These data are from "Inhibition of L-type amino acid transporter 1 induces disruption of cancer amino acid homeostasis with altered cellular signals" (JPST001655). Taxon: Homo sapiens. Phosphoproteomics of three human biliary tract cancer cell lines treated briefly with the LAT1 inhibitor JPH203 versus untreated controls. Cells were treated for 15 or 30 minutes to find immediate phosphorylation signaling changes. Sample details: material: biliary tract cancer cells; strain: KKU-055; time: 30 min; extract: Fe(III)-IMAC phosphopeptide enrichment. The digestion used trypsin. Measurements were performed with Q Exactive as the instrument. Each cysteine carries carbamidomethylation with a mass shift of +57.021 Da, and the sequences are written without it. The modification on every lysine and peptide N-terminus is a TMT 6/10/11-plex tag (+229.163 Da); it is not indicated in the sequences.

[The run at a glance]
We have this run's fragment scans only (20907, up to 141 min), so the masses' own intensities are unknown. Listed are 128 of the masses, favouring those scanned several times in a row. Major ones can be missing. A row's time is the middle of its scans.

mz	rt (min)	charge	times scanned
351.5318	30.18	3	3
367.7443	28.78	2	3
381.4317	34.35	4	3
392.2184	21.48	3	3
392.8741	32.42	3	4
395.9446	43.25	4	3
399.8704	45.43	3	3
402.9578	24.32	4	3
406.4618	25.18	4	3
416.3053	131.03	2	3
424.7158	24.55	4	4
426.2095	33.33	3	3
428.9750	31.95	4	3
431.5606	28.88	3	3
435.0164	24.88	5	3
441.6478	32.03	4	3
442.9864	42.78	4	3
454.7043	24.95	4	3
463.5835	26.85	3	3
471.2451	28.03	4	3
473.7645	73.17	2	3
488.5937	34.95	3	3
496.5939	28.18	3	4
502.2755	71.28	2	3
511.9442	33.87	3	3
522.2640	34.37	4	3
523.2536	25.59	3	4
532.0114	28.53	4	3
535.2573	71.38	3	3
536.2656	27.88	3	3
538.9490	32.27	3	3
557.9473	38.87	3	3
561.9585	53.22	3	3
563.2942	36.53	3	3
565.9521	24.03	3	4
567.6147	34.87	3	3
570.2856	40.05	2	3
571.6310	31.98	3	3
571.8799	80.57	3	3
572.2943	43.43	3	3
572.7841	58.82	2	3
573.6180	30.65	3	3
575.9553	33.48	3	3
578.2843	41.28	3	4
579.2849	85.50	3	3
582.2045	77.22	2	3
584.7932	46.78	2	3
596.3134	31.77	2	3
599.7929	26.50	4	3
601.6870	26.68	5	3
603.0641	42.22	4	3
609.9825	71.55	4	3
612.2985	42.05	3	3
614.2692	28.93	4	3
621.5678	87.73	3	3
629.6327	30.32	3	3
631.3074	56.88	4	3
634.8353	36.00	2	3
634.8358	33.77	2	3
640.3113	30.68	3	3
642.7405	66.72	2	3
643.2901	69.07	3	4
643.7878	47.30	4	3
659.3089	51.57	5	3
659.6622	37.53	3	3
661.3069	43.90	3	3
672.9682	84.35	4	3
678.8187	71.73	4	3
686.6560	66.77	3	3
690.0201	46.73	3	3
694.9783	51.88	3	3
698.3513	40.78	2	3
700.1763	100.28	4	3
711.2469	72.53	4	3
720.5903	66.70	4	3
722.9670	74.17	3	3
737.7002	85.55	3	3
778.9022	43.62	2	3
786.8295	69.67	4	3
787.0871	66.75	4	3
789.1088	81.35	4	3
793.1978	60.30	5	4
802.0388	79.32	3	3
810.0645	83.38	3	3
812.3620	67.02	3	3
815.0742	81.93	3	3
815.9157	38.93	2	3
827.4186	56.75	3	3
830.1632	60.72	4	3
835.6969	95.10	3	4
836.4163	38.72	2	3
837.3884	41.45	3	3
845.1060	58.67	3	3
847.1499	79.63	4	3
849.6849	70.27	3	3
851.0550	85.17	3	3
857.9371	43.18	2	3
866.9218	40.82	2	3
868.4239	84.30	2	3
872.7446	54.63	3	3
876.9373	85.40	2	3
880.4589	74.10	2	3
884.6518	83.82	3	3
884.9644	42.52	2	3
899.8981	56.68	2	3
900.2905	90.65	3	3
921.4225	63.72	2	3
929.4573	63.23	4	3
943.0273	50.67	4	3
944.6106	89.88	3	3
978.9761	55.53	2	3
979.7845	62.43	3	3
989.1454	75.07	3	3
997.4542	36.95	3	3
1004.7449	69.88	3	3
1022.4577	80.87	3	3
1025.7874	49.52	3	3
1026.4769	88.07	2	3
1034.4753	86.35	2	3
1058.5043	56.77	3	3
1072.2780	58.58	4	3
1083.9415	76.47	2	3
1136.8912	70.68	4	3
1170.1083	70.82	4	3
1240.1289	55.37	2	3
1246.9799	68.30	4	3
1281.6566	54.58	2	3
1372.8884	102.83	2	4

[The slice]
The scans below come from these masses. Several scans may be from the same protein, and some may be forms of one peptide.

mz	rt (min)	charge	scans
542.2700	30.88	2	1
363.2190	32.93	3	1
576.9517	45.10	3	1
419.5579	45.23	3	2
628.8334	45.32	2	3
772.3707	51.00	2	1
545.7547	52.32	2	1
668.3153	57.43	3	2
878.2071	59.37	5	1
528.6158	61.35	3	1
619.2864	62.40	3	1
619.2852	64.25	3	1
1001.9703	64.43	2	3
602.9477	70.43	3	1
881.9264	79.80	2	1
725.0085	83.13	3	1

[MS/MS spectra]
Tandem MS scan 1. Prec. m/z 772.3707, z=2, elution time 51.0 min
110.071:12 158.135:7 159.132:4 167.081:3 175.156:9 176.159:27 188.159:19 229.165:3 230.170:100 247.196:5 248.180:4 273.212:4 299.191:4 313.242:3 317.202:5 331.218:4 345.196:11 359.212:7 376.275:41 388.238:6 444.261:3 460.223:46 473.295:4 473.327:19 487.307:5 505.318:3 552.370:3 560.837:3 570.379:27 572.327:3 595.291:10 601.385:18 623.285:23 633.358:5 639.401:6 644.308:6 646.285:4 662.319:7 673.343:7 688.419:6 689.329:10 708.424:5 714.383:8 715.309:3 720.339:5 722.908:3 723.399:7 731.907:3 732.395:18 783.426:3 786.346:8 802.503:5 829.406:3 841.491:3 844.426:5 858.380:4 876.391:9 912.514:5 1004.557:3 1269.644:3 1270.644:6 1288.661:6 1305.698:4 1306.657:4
Candidate peptides:
  DDYPSS[+79.9663]PPK [fairly high]
Protein: SUMO-conjugating enzyme UBC9 (UBE2I, P63279)
Identified fragments:
  230.170 tag ion
  317.202 a1
  345.196 b1
  376.275 y1
  460.223 b2
  473.327 y2
  552.370 y3-H2O
  570.379 y3
  595.291 a3
  623.285 b3
  639.401 y4-H3PO4
  720.339 b4
  876.391 b6-H3PO4

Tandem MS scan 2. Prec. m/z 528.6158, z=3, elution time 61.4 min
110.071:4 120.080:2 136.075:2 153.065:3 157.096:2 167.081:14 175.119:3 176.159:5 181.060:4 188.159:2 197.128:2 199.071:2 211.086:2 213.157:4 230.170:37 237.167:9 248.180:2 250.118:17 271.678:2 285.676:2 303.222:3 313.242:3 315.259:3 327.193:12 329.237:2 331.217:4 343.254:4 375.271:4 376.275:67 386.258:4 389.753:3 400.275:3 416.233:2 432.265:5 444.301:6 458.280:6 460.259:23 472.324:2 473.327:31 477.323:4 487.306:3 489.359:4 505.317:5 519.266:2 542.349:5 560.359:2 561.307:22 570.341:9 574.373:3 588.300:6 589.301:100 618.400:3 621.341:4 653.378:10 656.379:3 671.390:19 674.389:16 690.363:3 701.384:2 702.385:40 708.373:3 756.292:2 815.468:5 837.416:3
Candidate peptides:
  TEELIES[+79.9663]PK [high]
Protein: Protein SCAF11 (SCAF11, Q99590)
Identified fragments:
  230.170 tag ion
  237.167 y2++
  271.678 y3-H3PO4++
  303.222 a1
  331.217 b1
  376.275 y1
  432.265 a2
  460.259 b2
  473.327 y2
  542.349 y3-H3PO4
  561.307 a3
  589.301 b3
  671.390 y4-H3PO4
  674.389 a4
  702.385 b4
  815.468 b5

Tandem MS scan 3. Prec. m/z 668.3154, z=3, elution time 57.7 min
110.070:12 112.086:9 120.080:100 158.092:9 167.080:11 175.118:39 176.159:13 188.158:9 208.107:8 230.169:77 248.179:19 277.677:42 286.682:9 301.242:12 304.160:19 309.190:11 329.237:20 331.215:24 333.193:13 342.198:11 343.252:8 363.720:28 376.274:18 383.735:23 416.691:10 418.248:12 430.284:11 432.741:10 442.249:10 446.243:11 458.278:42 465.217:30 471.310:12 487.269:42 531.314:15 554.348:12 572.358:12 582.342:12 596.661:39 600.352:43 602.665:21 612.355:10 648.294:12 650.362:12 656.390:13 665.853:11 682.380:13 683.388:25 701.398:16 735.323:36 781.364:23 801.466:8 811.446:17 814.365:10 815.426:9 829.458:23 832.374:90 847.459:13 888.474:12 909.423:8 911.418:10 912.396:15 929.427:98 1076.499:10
Candidate peptides:
  TSS[+79.9663]LTQFPPSQSEER [fairly high]
Protein: Ran-binding protein 3 (RANBP3, Q9H6Z4)
Identified fragments:
  112.086 imm. R-NH3
  120.080 imm. F
  158.092 y1-NH3
  175.118 y1
  230.169 tag ion
  304.160 y2
  331.215 b1
  416.691 y7++
  418.248 b2
  465.217 y8++
  487.269 b3-H3PO4
  600.352 b4-H3PO4
  648.294 y5
  701.398 b5-H3PO4
  735.323 y6
  781.364 b5-H2O
  814.365 y7-H2O
  829.458 b6-H3PO4
  832.374 y7
  909.423 b6-H2O
  911.418 y8-H2O
  912.396 y8-NH3
  929.427 y8
  1076.499 y9

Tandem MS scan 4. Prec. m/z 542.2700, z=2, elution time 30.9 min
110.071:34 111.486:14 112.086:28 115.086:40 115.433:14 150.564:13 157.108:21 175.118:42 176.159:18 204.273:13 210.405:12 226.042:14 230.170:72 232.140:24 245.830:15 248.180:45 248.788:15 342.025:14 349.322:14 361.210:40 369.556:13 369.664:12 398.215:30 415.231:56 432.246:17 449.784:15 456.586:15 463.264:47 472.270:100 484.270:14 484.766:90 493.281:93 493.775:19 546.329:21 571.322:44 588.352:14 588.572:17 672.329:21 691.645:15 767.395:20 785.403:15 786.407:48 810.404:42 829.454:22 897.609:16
Candidate peptides:
  MARS[+79.9663]PGR [low]
  MARPS[+79.9663]GR [very low]
More than one peptide fits the precursor and some of the fragments.
Identified fragments under the best match:
  112.086 imm. R-NH3
  157.108 y1-H2O
  175.118 y1
  230.170 tag ion
  232.140 y2
  361.210 b1
  369.664 b4-NH3++
  398.215 y4-H3PO4
  432.246 b2
  493.281 parent-H3PO4++
  571.322 b3-NH3
  588.352 b3

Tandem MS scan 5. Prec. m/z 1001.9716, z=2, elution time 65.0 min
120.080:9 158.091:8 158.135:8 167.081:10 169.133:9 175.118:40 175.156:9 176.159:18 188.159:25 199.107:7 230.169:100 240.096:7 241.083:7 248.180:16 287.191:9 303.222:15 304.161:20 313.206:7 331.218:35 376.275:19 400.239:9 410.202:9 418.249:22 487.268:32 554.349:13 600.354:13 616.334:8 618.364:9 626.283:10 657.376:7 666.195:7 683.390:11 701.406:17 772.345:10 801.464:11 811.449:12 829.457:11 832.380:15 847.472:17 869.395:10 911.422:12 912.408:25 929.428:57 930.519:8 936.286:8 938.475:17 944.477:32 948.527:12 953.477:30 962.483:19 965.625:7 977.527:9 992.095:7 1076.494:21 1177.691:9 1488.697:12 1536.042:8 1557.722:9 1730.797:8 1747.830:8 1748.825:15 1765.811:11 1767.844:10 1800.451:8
The same neutral mass as scan 3, in a different charge state, but 7 min later. A modification may sit on another residue here, which would move the fragments between the two sites. Recurring here: that scan's b1, b2, y1, y2, y7, y8 and y9.
Candidate peptides:
  TSSLT[+79.9663]QFPPSQSEER [fairly high]
  TSS[+79.9663]LTQFPPSQSEER [very low]
The site of the modification is ambiguous.
Protein: Ran-binding protein 3 (RANBP3, Q9H6Z4)
Identified fragments under the best match:
  120.080 imm. F
  158.091 y1-NH3
  175.118 y1
  230.169 tag ion
  303.222 a1
  304.161 y2
  331.218 b1
  400.239 b2-H2O
  410.202 internal PPSQ
  418.249 b2
  487.268 b3-H2O
  600.354 b4-H2O
  618.364 b4
  701.406 b5-H3PO4
  829.457 b6-H3PO4
  832.380 y7
  911.422 y8-H2O
  912.408 y8-NH3
  929.428 y8
  1076.494 y9

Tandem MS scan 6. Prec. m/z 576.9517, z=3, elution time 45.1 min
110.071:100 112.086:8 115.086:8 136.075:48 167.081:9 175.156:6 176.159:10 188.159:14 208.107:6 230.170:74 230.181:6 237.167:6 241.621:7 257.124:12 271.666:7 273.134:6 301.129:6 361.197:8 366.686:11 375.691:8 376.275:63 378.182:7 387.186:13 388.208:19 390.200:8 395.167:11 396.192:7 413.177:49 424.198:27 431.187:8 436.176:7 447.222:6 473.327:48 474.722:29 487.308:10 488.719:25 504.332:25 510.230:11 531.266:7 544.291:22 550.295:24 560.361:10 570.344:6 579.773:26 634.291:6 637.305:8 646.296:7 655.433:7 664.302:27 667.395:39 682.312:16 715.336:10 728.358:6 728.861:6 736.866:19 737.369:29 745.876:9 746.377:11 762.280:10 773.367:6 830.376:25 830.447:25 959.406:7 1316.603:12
Candidate peptides:
  CGERDELS[+79.9663]PK [high]
Protein: NGFI-A-binding protein 1 (NAB1, Q13506)
Identified fragments:
  112.086 imm. R-NH3
  230.170 tag ion
  237.167 y2++
  366.686 b4++
  376.275 y1
  390.200 b1
  424.198 b5++
  447.222 b2
  473.327 y2
  488.719 b6++
  544.291 parent-H3PO4+++
  579.773 b8-H3PO4++
  655.433 y4-H3PO4
  715.336 b4-NH3
  959.406 b6-NH3

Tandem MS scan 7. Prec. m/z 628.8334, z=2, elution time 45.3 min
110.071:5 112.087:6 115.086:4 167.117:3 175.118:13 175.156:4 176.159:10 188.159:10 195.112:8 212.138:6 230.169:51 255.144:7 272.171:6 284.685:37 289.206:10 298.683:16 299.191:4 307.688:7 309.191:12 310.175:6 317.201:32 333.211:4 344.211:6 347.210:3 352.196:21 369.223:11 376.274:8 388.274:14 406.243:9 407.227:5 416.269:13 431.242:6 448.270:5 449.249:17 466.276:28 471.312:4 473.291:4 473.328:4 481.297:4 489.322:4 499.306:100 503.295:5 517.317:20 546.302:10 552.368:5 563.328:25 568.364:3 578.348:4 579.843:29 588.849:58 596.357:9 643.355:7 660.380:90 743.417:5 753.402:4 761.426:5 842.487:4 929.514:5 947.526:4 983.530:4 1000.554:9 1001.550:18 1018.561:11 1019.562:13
Candidate peptides:
  SVT[+79.9663]PPPPPR [high]
Protein: Serine/threonine-protein kinase LATS1 (LATS1, O95835)
Identified fragments:
  112.087 imm. R-NH3
  167.117 internal PP-CO
  175.118 y1
  195.112 internal PP
  230.169 tag ion
  255.144 y2-NH3
  272.171 y2
  289.206 a1
  317.201 b1
  352.196 y3-NH3
  369.223 y3
  388.274 a2
  416.269 b2
  449.249 y4-NH3
  466.276 y4
  499.306 b3-H3PO4
  546.302 y5-NH3
  563.328 y5
  579.843 parent-H3PO4++
  596.357 b4-H3PO4
  643.355 y6-NH3
  660.380 y6
  743.417 y7-H3PO4
  842.487 y8-H3PO4

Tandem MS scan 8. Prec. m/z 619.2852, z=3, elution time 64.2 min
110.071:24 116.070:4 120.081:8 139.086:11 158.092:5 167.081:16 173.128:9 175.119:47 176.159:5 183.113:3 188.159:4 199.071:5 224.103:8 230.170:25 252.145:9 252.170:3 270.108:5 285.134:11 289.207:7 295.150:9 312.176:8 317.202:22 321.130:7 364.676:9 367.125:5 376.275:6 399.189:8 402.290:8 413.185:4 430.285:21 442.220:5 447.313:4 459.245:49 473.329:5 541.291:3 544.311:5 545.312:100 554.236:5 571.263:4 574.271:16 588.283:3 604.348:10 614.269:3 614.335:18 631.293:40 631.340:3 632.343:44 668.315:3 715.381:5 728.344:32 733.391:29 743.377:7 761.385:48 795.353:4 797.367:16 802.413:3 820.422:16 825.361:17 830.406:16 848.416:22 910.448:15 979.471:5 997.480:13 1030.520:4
Candidate peptides:
  SLDSESIS[+79.9663]PGDFHR [high]
Protein: Rho GTPase-activating protein 29 (ARHGAP29, Q52LW3)
Identified fragments:
  110.071 imm. H
  120.081 imm. F
  158.092 y1-NH3
  175.119 y1
  230.170 tag ion
  270.108 internal PGD
  285.134 internal FH
  289.207 a1
  295.150 y2-NH3
  312.176 y2
  317.202 b1
  364.676 y6++
  399.189 y7-H3PO4++
  402.290 a2
  430.285 b2
  442.220 y3-NH3
  459.245 y3
  545.312 b3
  554.236 internal PGDFH
  574.271 y4
  604.348 a4
  614.269 y5-NH3
  614.335 b4-H2O
  631.293 y5
  632.343 b4
  728.344 y6
  733.391 a5
  743.377 b5-H2O
  761.385 b5
  797.367 y7-H3PO4
  820.422 a6
  830.406 b6-H2O
  848.416 b6
  910.448 y8-H3PO4
  997.480 y9-H3PO4
  1030.520 b8-H3PO4

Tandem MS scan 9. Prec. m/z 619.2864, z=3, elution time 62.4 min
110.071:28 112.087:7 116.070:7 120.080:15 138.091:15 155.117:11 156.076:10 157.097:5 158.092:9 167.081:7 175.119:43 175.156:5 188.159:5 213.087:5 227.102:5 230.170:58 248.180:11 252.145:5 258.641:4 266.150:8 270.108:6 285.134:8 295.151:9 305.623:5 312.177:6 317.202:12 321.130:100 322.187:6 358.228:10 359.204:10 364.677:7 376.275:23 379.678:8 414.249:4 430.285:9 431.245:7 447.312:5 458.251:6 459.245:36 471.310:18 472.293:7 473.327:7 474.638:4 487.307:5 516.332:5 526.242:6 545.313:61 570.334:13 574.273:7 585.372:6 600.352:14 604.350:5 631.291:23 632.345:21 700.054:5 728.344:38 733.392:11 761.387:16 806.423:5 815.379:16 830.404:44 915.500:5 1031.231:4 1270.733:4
Same precursor as scan 8, but 2 min earlier. A modification may sit on another residue here, which would move the fragments between the two sites. Shared peaks include scan 8's b5, y1, y2, y3, y4, y5, y6 and y6++.
Candidate peptides:
  SLDSES[+79.9663]ISPGDFHR [fairly high]
Protein: Rho GTPase-activating protein 29 (ARHGAP29, Q52LW3)
Identified fragments:
  110.071 imm. H
  112.087 imm. R-NH3
  120.080 imm. F
  158.092 y1-NH3
  175.119 y1
  230.170 tag ion
  270.108 internal PGD
  285.134 internal FH
  295.151 y2-NH3
  312.177 y2
  317.202 b1
  364.677 y6++
  430.285 b2
  459.245 y3
  545.313 b3
  574.273 y4
  604.350 a4
  631.291 y5
  632.345 b4
  728.344 y6
  733.392 a5
  761.387 b5
  815.379 y7
  830.404 b6-H3PO4

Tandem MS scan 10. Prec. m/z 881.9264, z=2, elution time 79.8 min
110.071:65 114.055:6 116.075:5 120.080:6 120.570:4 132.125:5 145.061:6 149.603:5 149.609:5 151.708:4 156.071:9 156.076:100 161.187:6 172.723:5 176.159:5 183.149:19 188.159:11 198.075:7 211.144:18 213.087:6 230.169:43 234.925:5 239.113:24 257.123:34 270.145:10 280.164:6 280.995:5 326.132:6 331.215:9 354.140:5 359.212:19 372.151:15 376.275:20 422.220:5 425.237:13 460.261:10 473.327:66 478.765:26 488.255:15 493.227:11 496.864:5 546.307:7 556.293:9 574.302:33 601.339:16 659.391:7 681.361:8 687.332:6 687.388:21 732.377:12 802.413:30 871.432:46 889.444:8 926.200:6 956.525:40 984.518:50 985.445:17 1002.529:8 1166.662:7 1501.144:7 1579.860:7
Candidate peptides:
  ETNLDS[+79.9663]LPLVDTH [high]
Protein: Vimentin (VIM, P08670)
Identified fragments:
  110.071 imm. H
  156.076 y1
  183.149 internal LP-CO
  211.144 internal LP
  230.169 tag ion
  239.113 y2-H2O
  257.123 y2
  331.215 a1
  354.140 y3-H2O
  359.212 b1
  372.151 y3
  425.237 internal PLVD
  460.261 b2
  546.307 a3
  556.293 b3-H2O
  574.302 b3
  659.391 a4
  681.361 y6
  687.388 b4
  802.413 b5
  871.432 b6-H3PO4
  984.518 b7-H3PO4

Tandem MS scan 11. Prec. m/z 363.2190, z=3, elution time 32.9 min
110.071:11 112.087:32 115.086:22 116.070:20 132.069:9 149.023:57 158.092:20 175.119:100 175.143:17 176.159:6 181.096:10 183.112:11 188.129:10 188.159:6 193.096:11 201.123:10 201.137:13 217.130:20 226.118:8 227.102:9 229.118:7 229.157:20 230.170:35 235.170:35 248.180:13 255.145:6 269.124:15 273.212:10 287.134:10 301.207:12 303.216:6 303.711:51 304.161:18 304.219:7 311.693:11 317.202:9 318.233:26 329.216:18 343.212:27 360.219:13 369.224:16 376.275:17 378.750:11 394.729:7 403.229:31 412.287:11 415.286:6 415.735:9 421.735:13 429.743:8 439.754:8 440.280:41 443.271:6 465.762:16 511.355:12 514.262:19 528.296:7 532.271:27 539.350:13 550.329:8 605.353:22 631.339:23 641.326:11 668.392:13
Candidate peptides:
  ARVEVER [high]
Protein: Vimentin (VIM, P08670)
Identified fragments:
  112.087 imm. R-NH3
  158.092 y1-NH3
  175.119 y1
  229.157 b2++
  230.170 tag ion
  273.212 a1
  287.134 y2-NH3
  301.207 b1
  304.161 y2
  343.212 b4++
  403.229 y3
  440.280 b2-NH3
  514.262 y4-H2O
  532.271 y4
  539.350 b3-NH3
  631.339 y5
  668.392 b4-NH3

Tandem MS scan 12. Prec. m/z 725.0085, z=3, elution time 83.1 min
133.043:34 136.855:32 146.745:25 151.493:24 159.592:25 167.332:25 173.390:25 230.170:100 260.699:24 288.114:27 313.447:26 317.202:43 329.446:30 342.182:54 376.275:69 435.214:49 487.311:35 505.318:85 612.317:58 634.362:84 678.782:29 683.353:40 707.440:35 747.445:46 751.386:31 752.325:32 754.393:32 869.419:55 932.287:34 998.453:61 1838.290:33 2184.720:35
Candidate peptides:
  SPS[+79.9663]EAADEVCALEEK [fairly high]
  S[+79.9663]PSEAADEVCALEEK [very low]
The site of the modification is ambiguous.
Protein: Ran-binding protein 3 (RANBP3, Q9H6Z4)
Identified fragments under the best match:
  133.043 imm. C(cam)
  230.170 tag ion
  317.202 b1
  376.275 y1
  487.311 y2-H2O
  505.318 y2
  612.317 b4-H3PO4
  634.362 y3
  683.353 b5-H3PO4
  747.445 y4
  754.393 b6-H3PO4
  869.419 b7-H3PO4
  998.453 b8-H3PO4

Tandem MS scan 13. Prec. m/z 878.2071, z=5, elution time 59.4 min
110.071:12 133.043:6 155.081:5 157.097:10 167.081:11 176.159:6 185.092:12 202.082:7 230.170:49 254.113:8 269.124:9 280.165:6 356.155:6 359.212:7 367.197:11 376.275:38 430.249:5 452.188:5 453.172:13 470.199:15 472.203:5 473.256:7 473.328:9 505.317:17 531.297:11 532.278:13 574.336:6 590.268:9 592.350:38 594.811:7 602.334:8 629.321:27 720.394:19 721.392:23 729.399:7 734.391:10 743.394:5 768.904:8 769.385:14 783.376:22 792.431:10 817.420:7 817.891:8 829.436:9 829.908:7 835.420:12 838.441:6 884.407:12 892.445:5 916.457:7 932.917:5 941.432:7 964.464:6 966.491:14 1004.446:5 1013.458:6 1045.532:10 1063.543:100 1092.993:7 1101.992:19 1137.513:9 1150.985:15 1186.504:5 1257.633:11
Candidate peptides:
  AETASQSQRS[+79.9663]PISDNSGCDAPGNSNPSLSVPSSAESEK [fairly high]
Protein: Protein SCAF11 (SCAF11, Q99590)
Identified fragments:
  133.043 imm. C(cam)
  155.081 internal PG
  157.097 internal PS-CO
  167.081 internal PS-H2O
  185.092 internal PS
  202.082 internal NS
  230.170 tag ion
  269.124 internal PGN
  356.155 internal PGNS
  376.275 y1
  430.249 b2
  470.199 internal PGNSN
  472.203 internal PSSAE
  505.317 y2
  531.297 b3
  532.278 y8++
  574.336 y3-H2O
  592.350 y3
  594.811 b9++
  602.334 b4
  629.321 b10-H3PO4++
  721.392 y4
  734.391 b12-H3PO4++
  783.376 b12++
  792.431 y5
  817.420 b6
  817.891 b13-H2O++
  835.420 b14-H3PO4++
  884.407 b14++
  892.445 b15-H3PO4++
  932.917 b15-NH3++
  941.432 b15++
  964.464 b17-H3PO4++
  966.491 y7
  1004.446 b17-H2O++
  1013.458 b17++
  1045.532 y8-H2O
  1063.543 y8
  1101.992 b19-H3PO4++
  1137.513 b20-H3PO4++
  1150.985 b19++
  1186.504 b20++
  1257.633 b10-H3PO4

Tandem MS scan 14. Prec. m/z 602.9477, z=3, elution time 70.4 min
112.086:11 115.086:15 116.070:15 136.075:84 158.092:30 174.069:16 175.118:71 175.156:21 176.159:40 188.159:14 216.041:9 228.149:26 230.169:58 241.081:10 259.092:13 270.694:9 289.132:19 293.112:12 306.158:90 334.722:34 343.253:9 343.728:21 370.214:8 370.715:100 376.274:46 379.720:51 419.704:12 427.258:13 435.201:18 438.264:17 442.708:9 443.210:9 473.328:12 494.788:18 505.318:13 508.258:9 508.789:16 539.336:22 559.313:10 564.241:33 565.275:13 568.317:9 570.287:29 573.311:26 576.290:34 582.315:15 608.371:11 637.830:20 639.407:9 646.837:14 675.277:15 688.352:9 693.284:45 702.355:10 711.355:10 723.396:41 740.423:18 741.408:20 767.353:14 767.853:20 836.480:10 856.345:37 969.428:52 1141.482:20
Candidate peptides:
  S[+79.9663]RLGDLYEEEMR [high]
Protein: Vimentin (VIM, P08670)
Identified fragments:
  112.086 imm. R-NH3
  136.075 imm. Y
  158.092 y1-NH3
  175.118 y1
  228.149 b2-H3PO4++
  230.169 tag ion
  241.081 internal EE-H2O
  259.092 internal EE
  289.132 y2-NH3
  293.112 internal YE
  306.158 y2
  370.715 b5-H3PO4++
  419.704 b5++
  427.258 b6-H3PO4++
  435.201 y3
  508.789 b7-H3PO4++
  564.241 y4
  570.287 parent-H3PO4+++
  573.311 b8-H3PO4++
  637.830 b9-H3PO4++
  675.277 y5-H2O
  693.284 y5
  702.355 b10-H3PO4++
  740.423 b5-H3PO4
  856.345 y6
  969.428 y7
  1141.482 y9

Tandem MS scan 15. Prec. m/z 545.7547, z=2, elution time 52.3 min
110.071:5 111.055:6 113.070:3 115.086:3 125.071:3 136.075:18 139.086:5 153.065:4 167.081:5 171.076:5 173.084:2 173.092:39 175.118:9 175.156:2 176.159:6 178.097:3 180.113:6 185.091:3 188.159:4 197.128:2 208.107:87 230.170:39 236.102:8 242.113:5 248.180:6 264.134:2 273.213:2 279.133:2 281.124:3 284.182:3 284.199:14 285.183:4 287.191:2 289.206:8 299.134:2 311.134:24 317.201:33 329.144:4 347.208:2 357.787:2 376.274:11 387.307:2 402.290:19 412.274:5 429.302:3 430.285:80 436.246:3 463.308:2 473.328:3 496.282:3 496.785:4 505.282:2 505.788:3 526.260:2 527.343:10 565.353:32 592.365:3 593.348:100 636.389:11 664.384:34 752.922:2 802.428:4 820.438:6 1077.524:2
Candidate peptides:
  SLYASS[+79.9663]PG [fairly high]
Protein: Vimentin (VIM, P08670)
Identified fragments:
  136.075 imm. Y
  173.092 y2
  230.170 tag ion
  242.113 y3-H3PO4
  289.206 a1
  317.201 b1
  329.144 y4-H3PO4
  402.290 a2
  412.274 b2-H2O
  430.285 b2
  565.353 a3
  593.348 b3
  636.389 a4
  664.384 b4
  820.438 b6-H3PO4

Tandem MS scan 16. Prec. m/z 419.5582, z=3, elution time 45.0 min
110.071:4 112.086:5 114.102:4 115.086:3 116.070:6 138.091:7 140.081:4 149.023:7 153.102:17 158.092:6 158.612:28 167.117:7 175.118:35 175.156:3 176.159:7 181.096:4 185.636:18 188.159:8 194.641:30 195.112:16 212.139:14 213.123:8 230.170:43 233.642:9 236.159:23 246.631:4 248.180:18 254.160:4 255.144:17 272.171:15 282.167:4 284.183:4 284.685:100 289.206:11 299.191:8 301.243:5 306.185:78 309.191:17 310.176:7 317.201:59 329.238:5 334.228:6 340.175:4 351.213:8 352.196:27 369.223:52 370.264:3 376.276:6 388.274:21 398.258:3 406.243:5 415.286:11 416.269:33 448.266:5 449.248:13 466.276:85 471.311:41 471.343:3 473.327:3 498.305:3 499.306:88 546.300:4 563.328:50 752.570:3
The same neutral mass as scan 7, in a different charge state and at about the same time. Recurring here: that scan's b1, b2, y1, y2, y3, y4 and y5.
Candidate peptides:
  SVT[+79.9663]PPPPPR [high]
Protein: Serine/threonine-protein kinase LATS1 (LATS1, O95835)
Identified fragments:
  112.086 imm. R-NH3
  158.092 y1-NH3
  167.117 internal PP-CO
  175.118 y1
  195.112 internal PP
  230.170 tag ion
  233.642 y4++
  254.160 y2-H2O
  255.144 y2-NH3
  272.171 y2
  282.167 y5++
  289.206 a1
  317.201 b1
  351.213 y3-H2O
  352.196 y3-NH3
  369.223 y3
  388.274 a2
  398.258 b2-H2O
  416.269 b2
  448.266 y4-H2O
  449.248 y4-NH3
  466.276 y4
  499.306 b3-H3PO4
  546.300 y5-NH3
  563.328 y5

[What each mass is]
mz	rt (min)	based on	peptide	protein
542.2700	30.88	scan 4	MARS[+79.9663]PGR (only a guess)	-
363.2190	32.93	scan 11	ARVEVER	VIM
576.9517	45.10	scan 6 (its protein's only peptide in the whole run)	CGERDELS[+79.9663]PK	NAB1 (rests on one peptide)
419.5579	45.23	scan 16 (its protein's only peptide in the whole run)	SVT[+79.9663]PPPPPR	LATS1 (rests on one peptide)
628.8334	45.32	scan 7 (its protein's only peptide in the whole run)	SVT[+79.9663]PPPPPR	LATS1 (rests on one peptide)
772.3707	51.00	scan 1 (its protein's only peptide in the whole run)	DDYPSS[+79.9663]PPK	UBE2I (rests on one peptide)
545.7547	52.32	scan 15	SLYASS[+79.9663]PG	VIM
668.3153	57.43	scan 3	TSS[+79.9663]LTQFPPSQSEER	RANBP3
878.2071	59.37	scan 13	AETASQSQRS[+79.9663]PISDNSGCDAPGNSNPSLSVPSSAESEK	SCAF11
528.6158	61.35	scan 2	TEELIES[+79.9663]PK	SCAF11
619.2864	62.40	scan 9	SLDSES[+79.9663]ISPGDFHR	ARHGAP29
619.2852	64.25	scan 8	SLDSESIS[+79.9663]PGDFHR	ARHGAP29
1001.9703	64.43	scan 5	TSSLT[+79.9663]QFPPSQSEER (site uncertain)	RANBP3
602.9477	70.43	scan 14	S[+79.9663]RLGDLYEEEMR	VIM
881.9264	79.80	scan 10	ETNLDS[+79.9663]LPLVDTH	VIM
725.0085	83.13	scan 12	SPS[+79.9663]EAADEVCALEEK (site uncertain)	RANBP3

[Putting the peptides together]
- Scans 2 and 13: 2 peptides of Protein SCAF11 (SCAF11, Q99590). These scans cover residues 329-366 and 602-610 of its 1463 residues.
- Scans 3, 5 and 12: 2 peptides of Ran-binding protein 3 (RANBP3, Q9H6Z4). These scans cover residues 124-138 and 219-233 of its 567 residues.
- Scans 10, 11, 14 and 15: 4 peptides of Vimentin (VIM, P08670). These scans cover residues 51-58, 144-155, 169-175 and 425-437 of its 466 residues.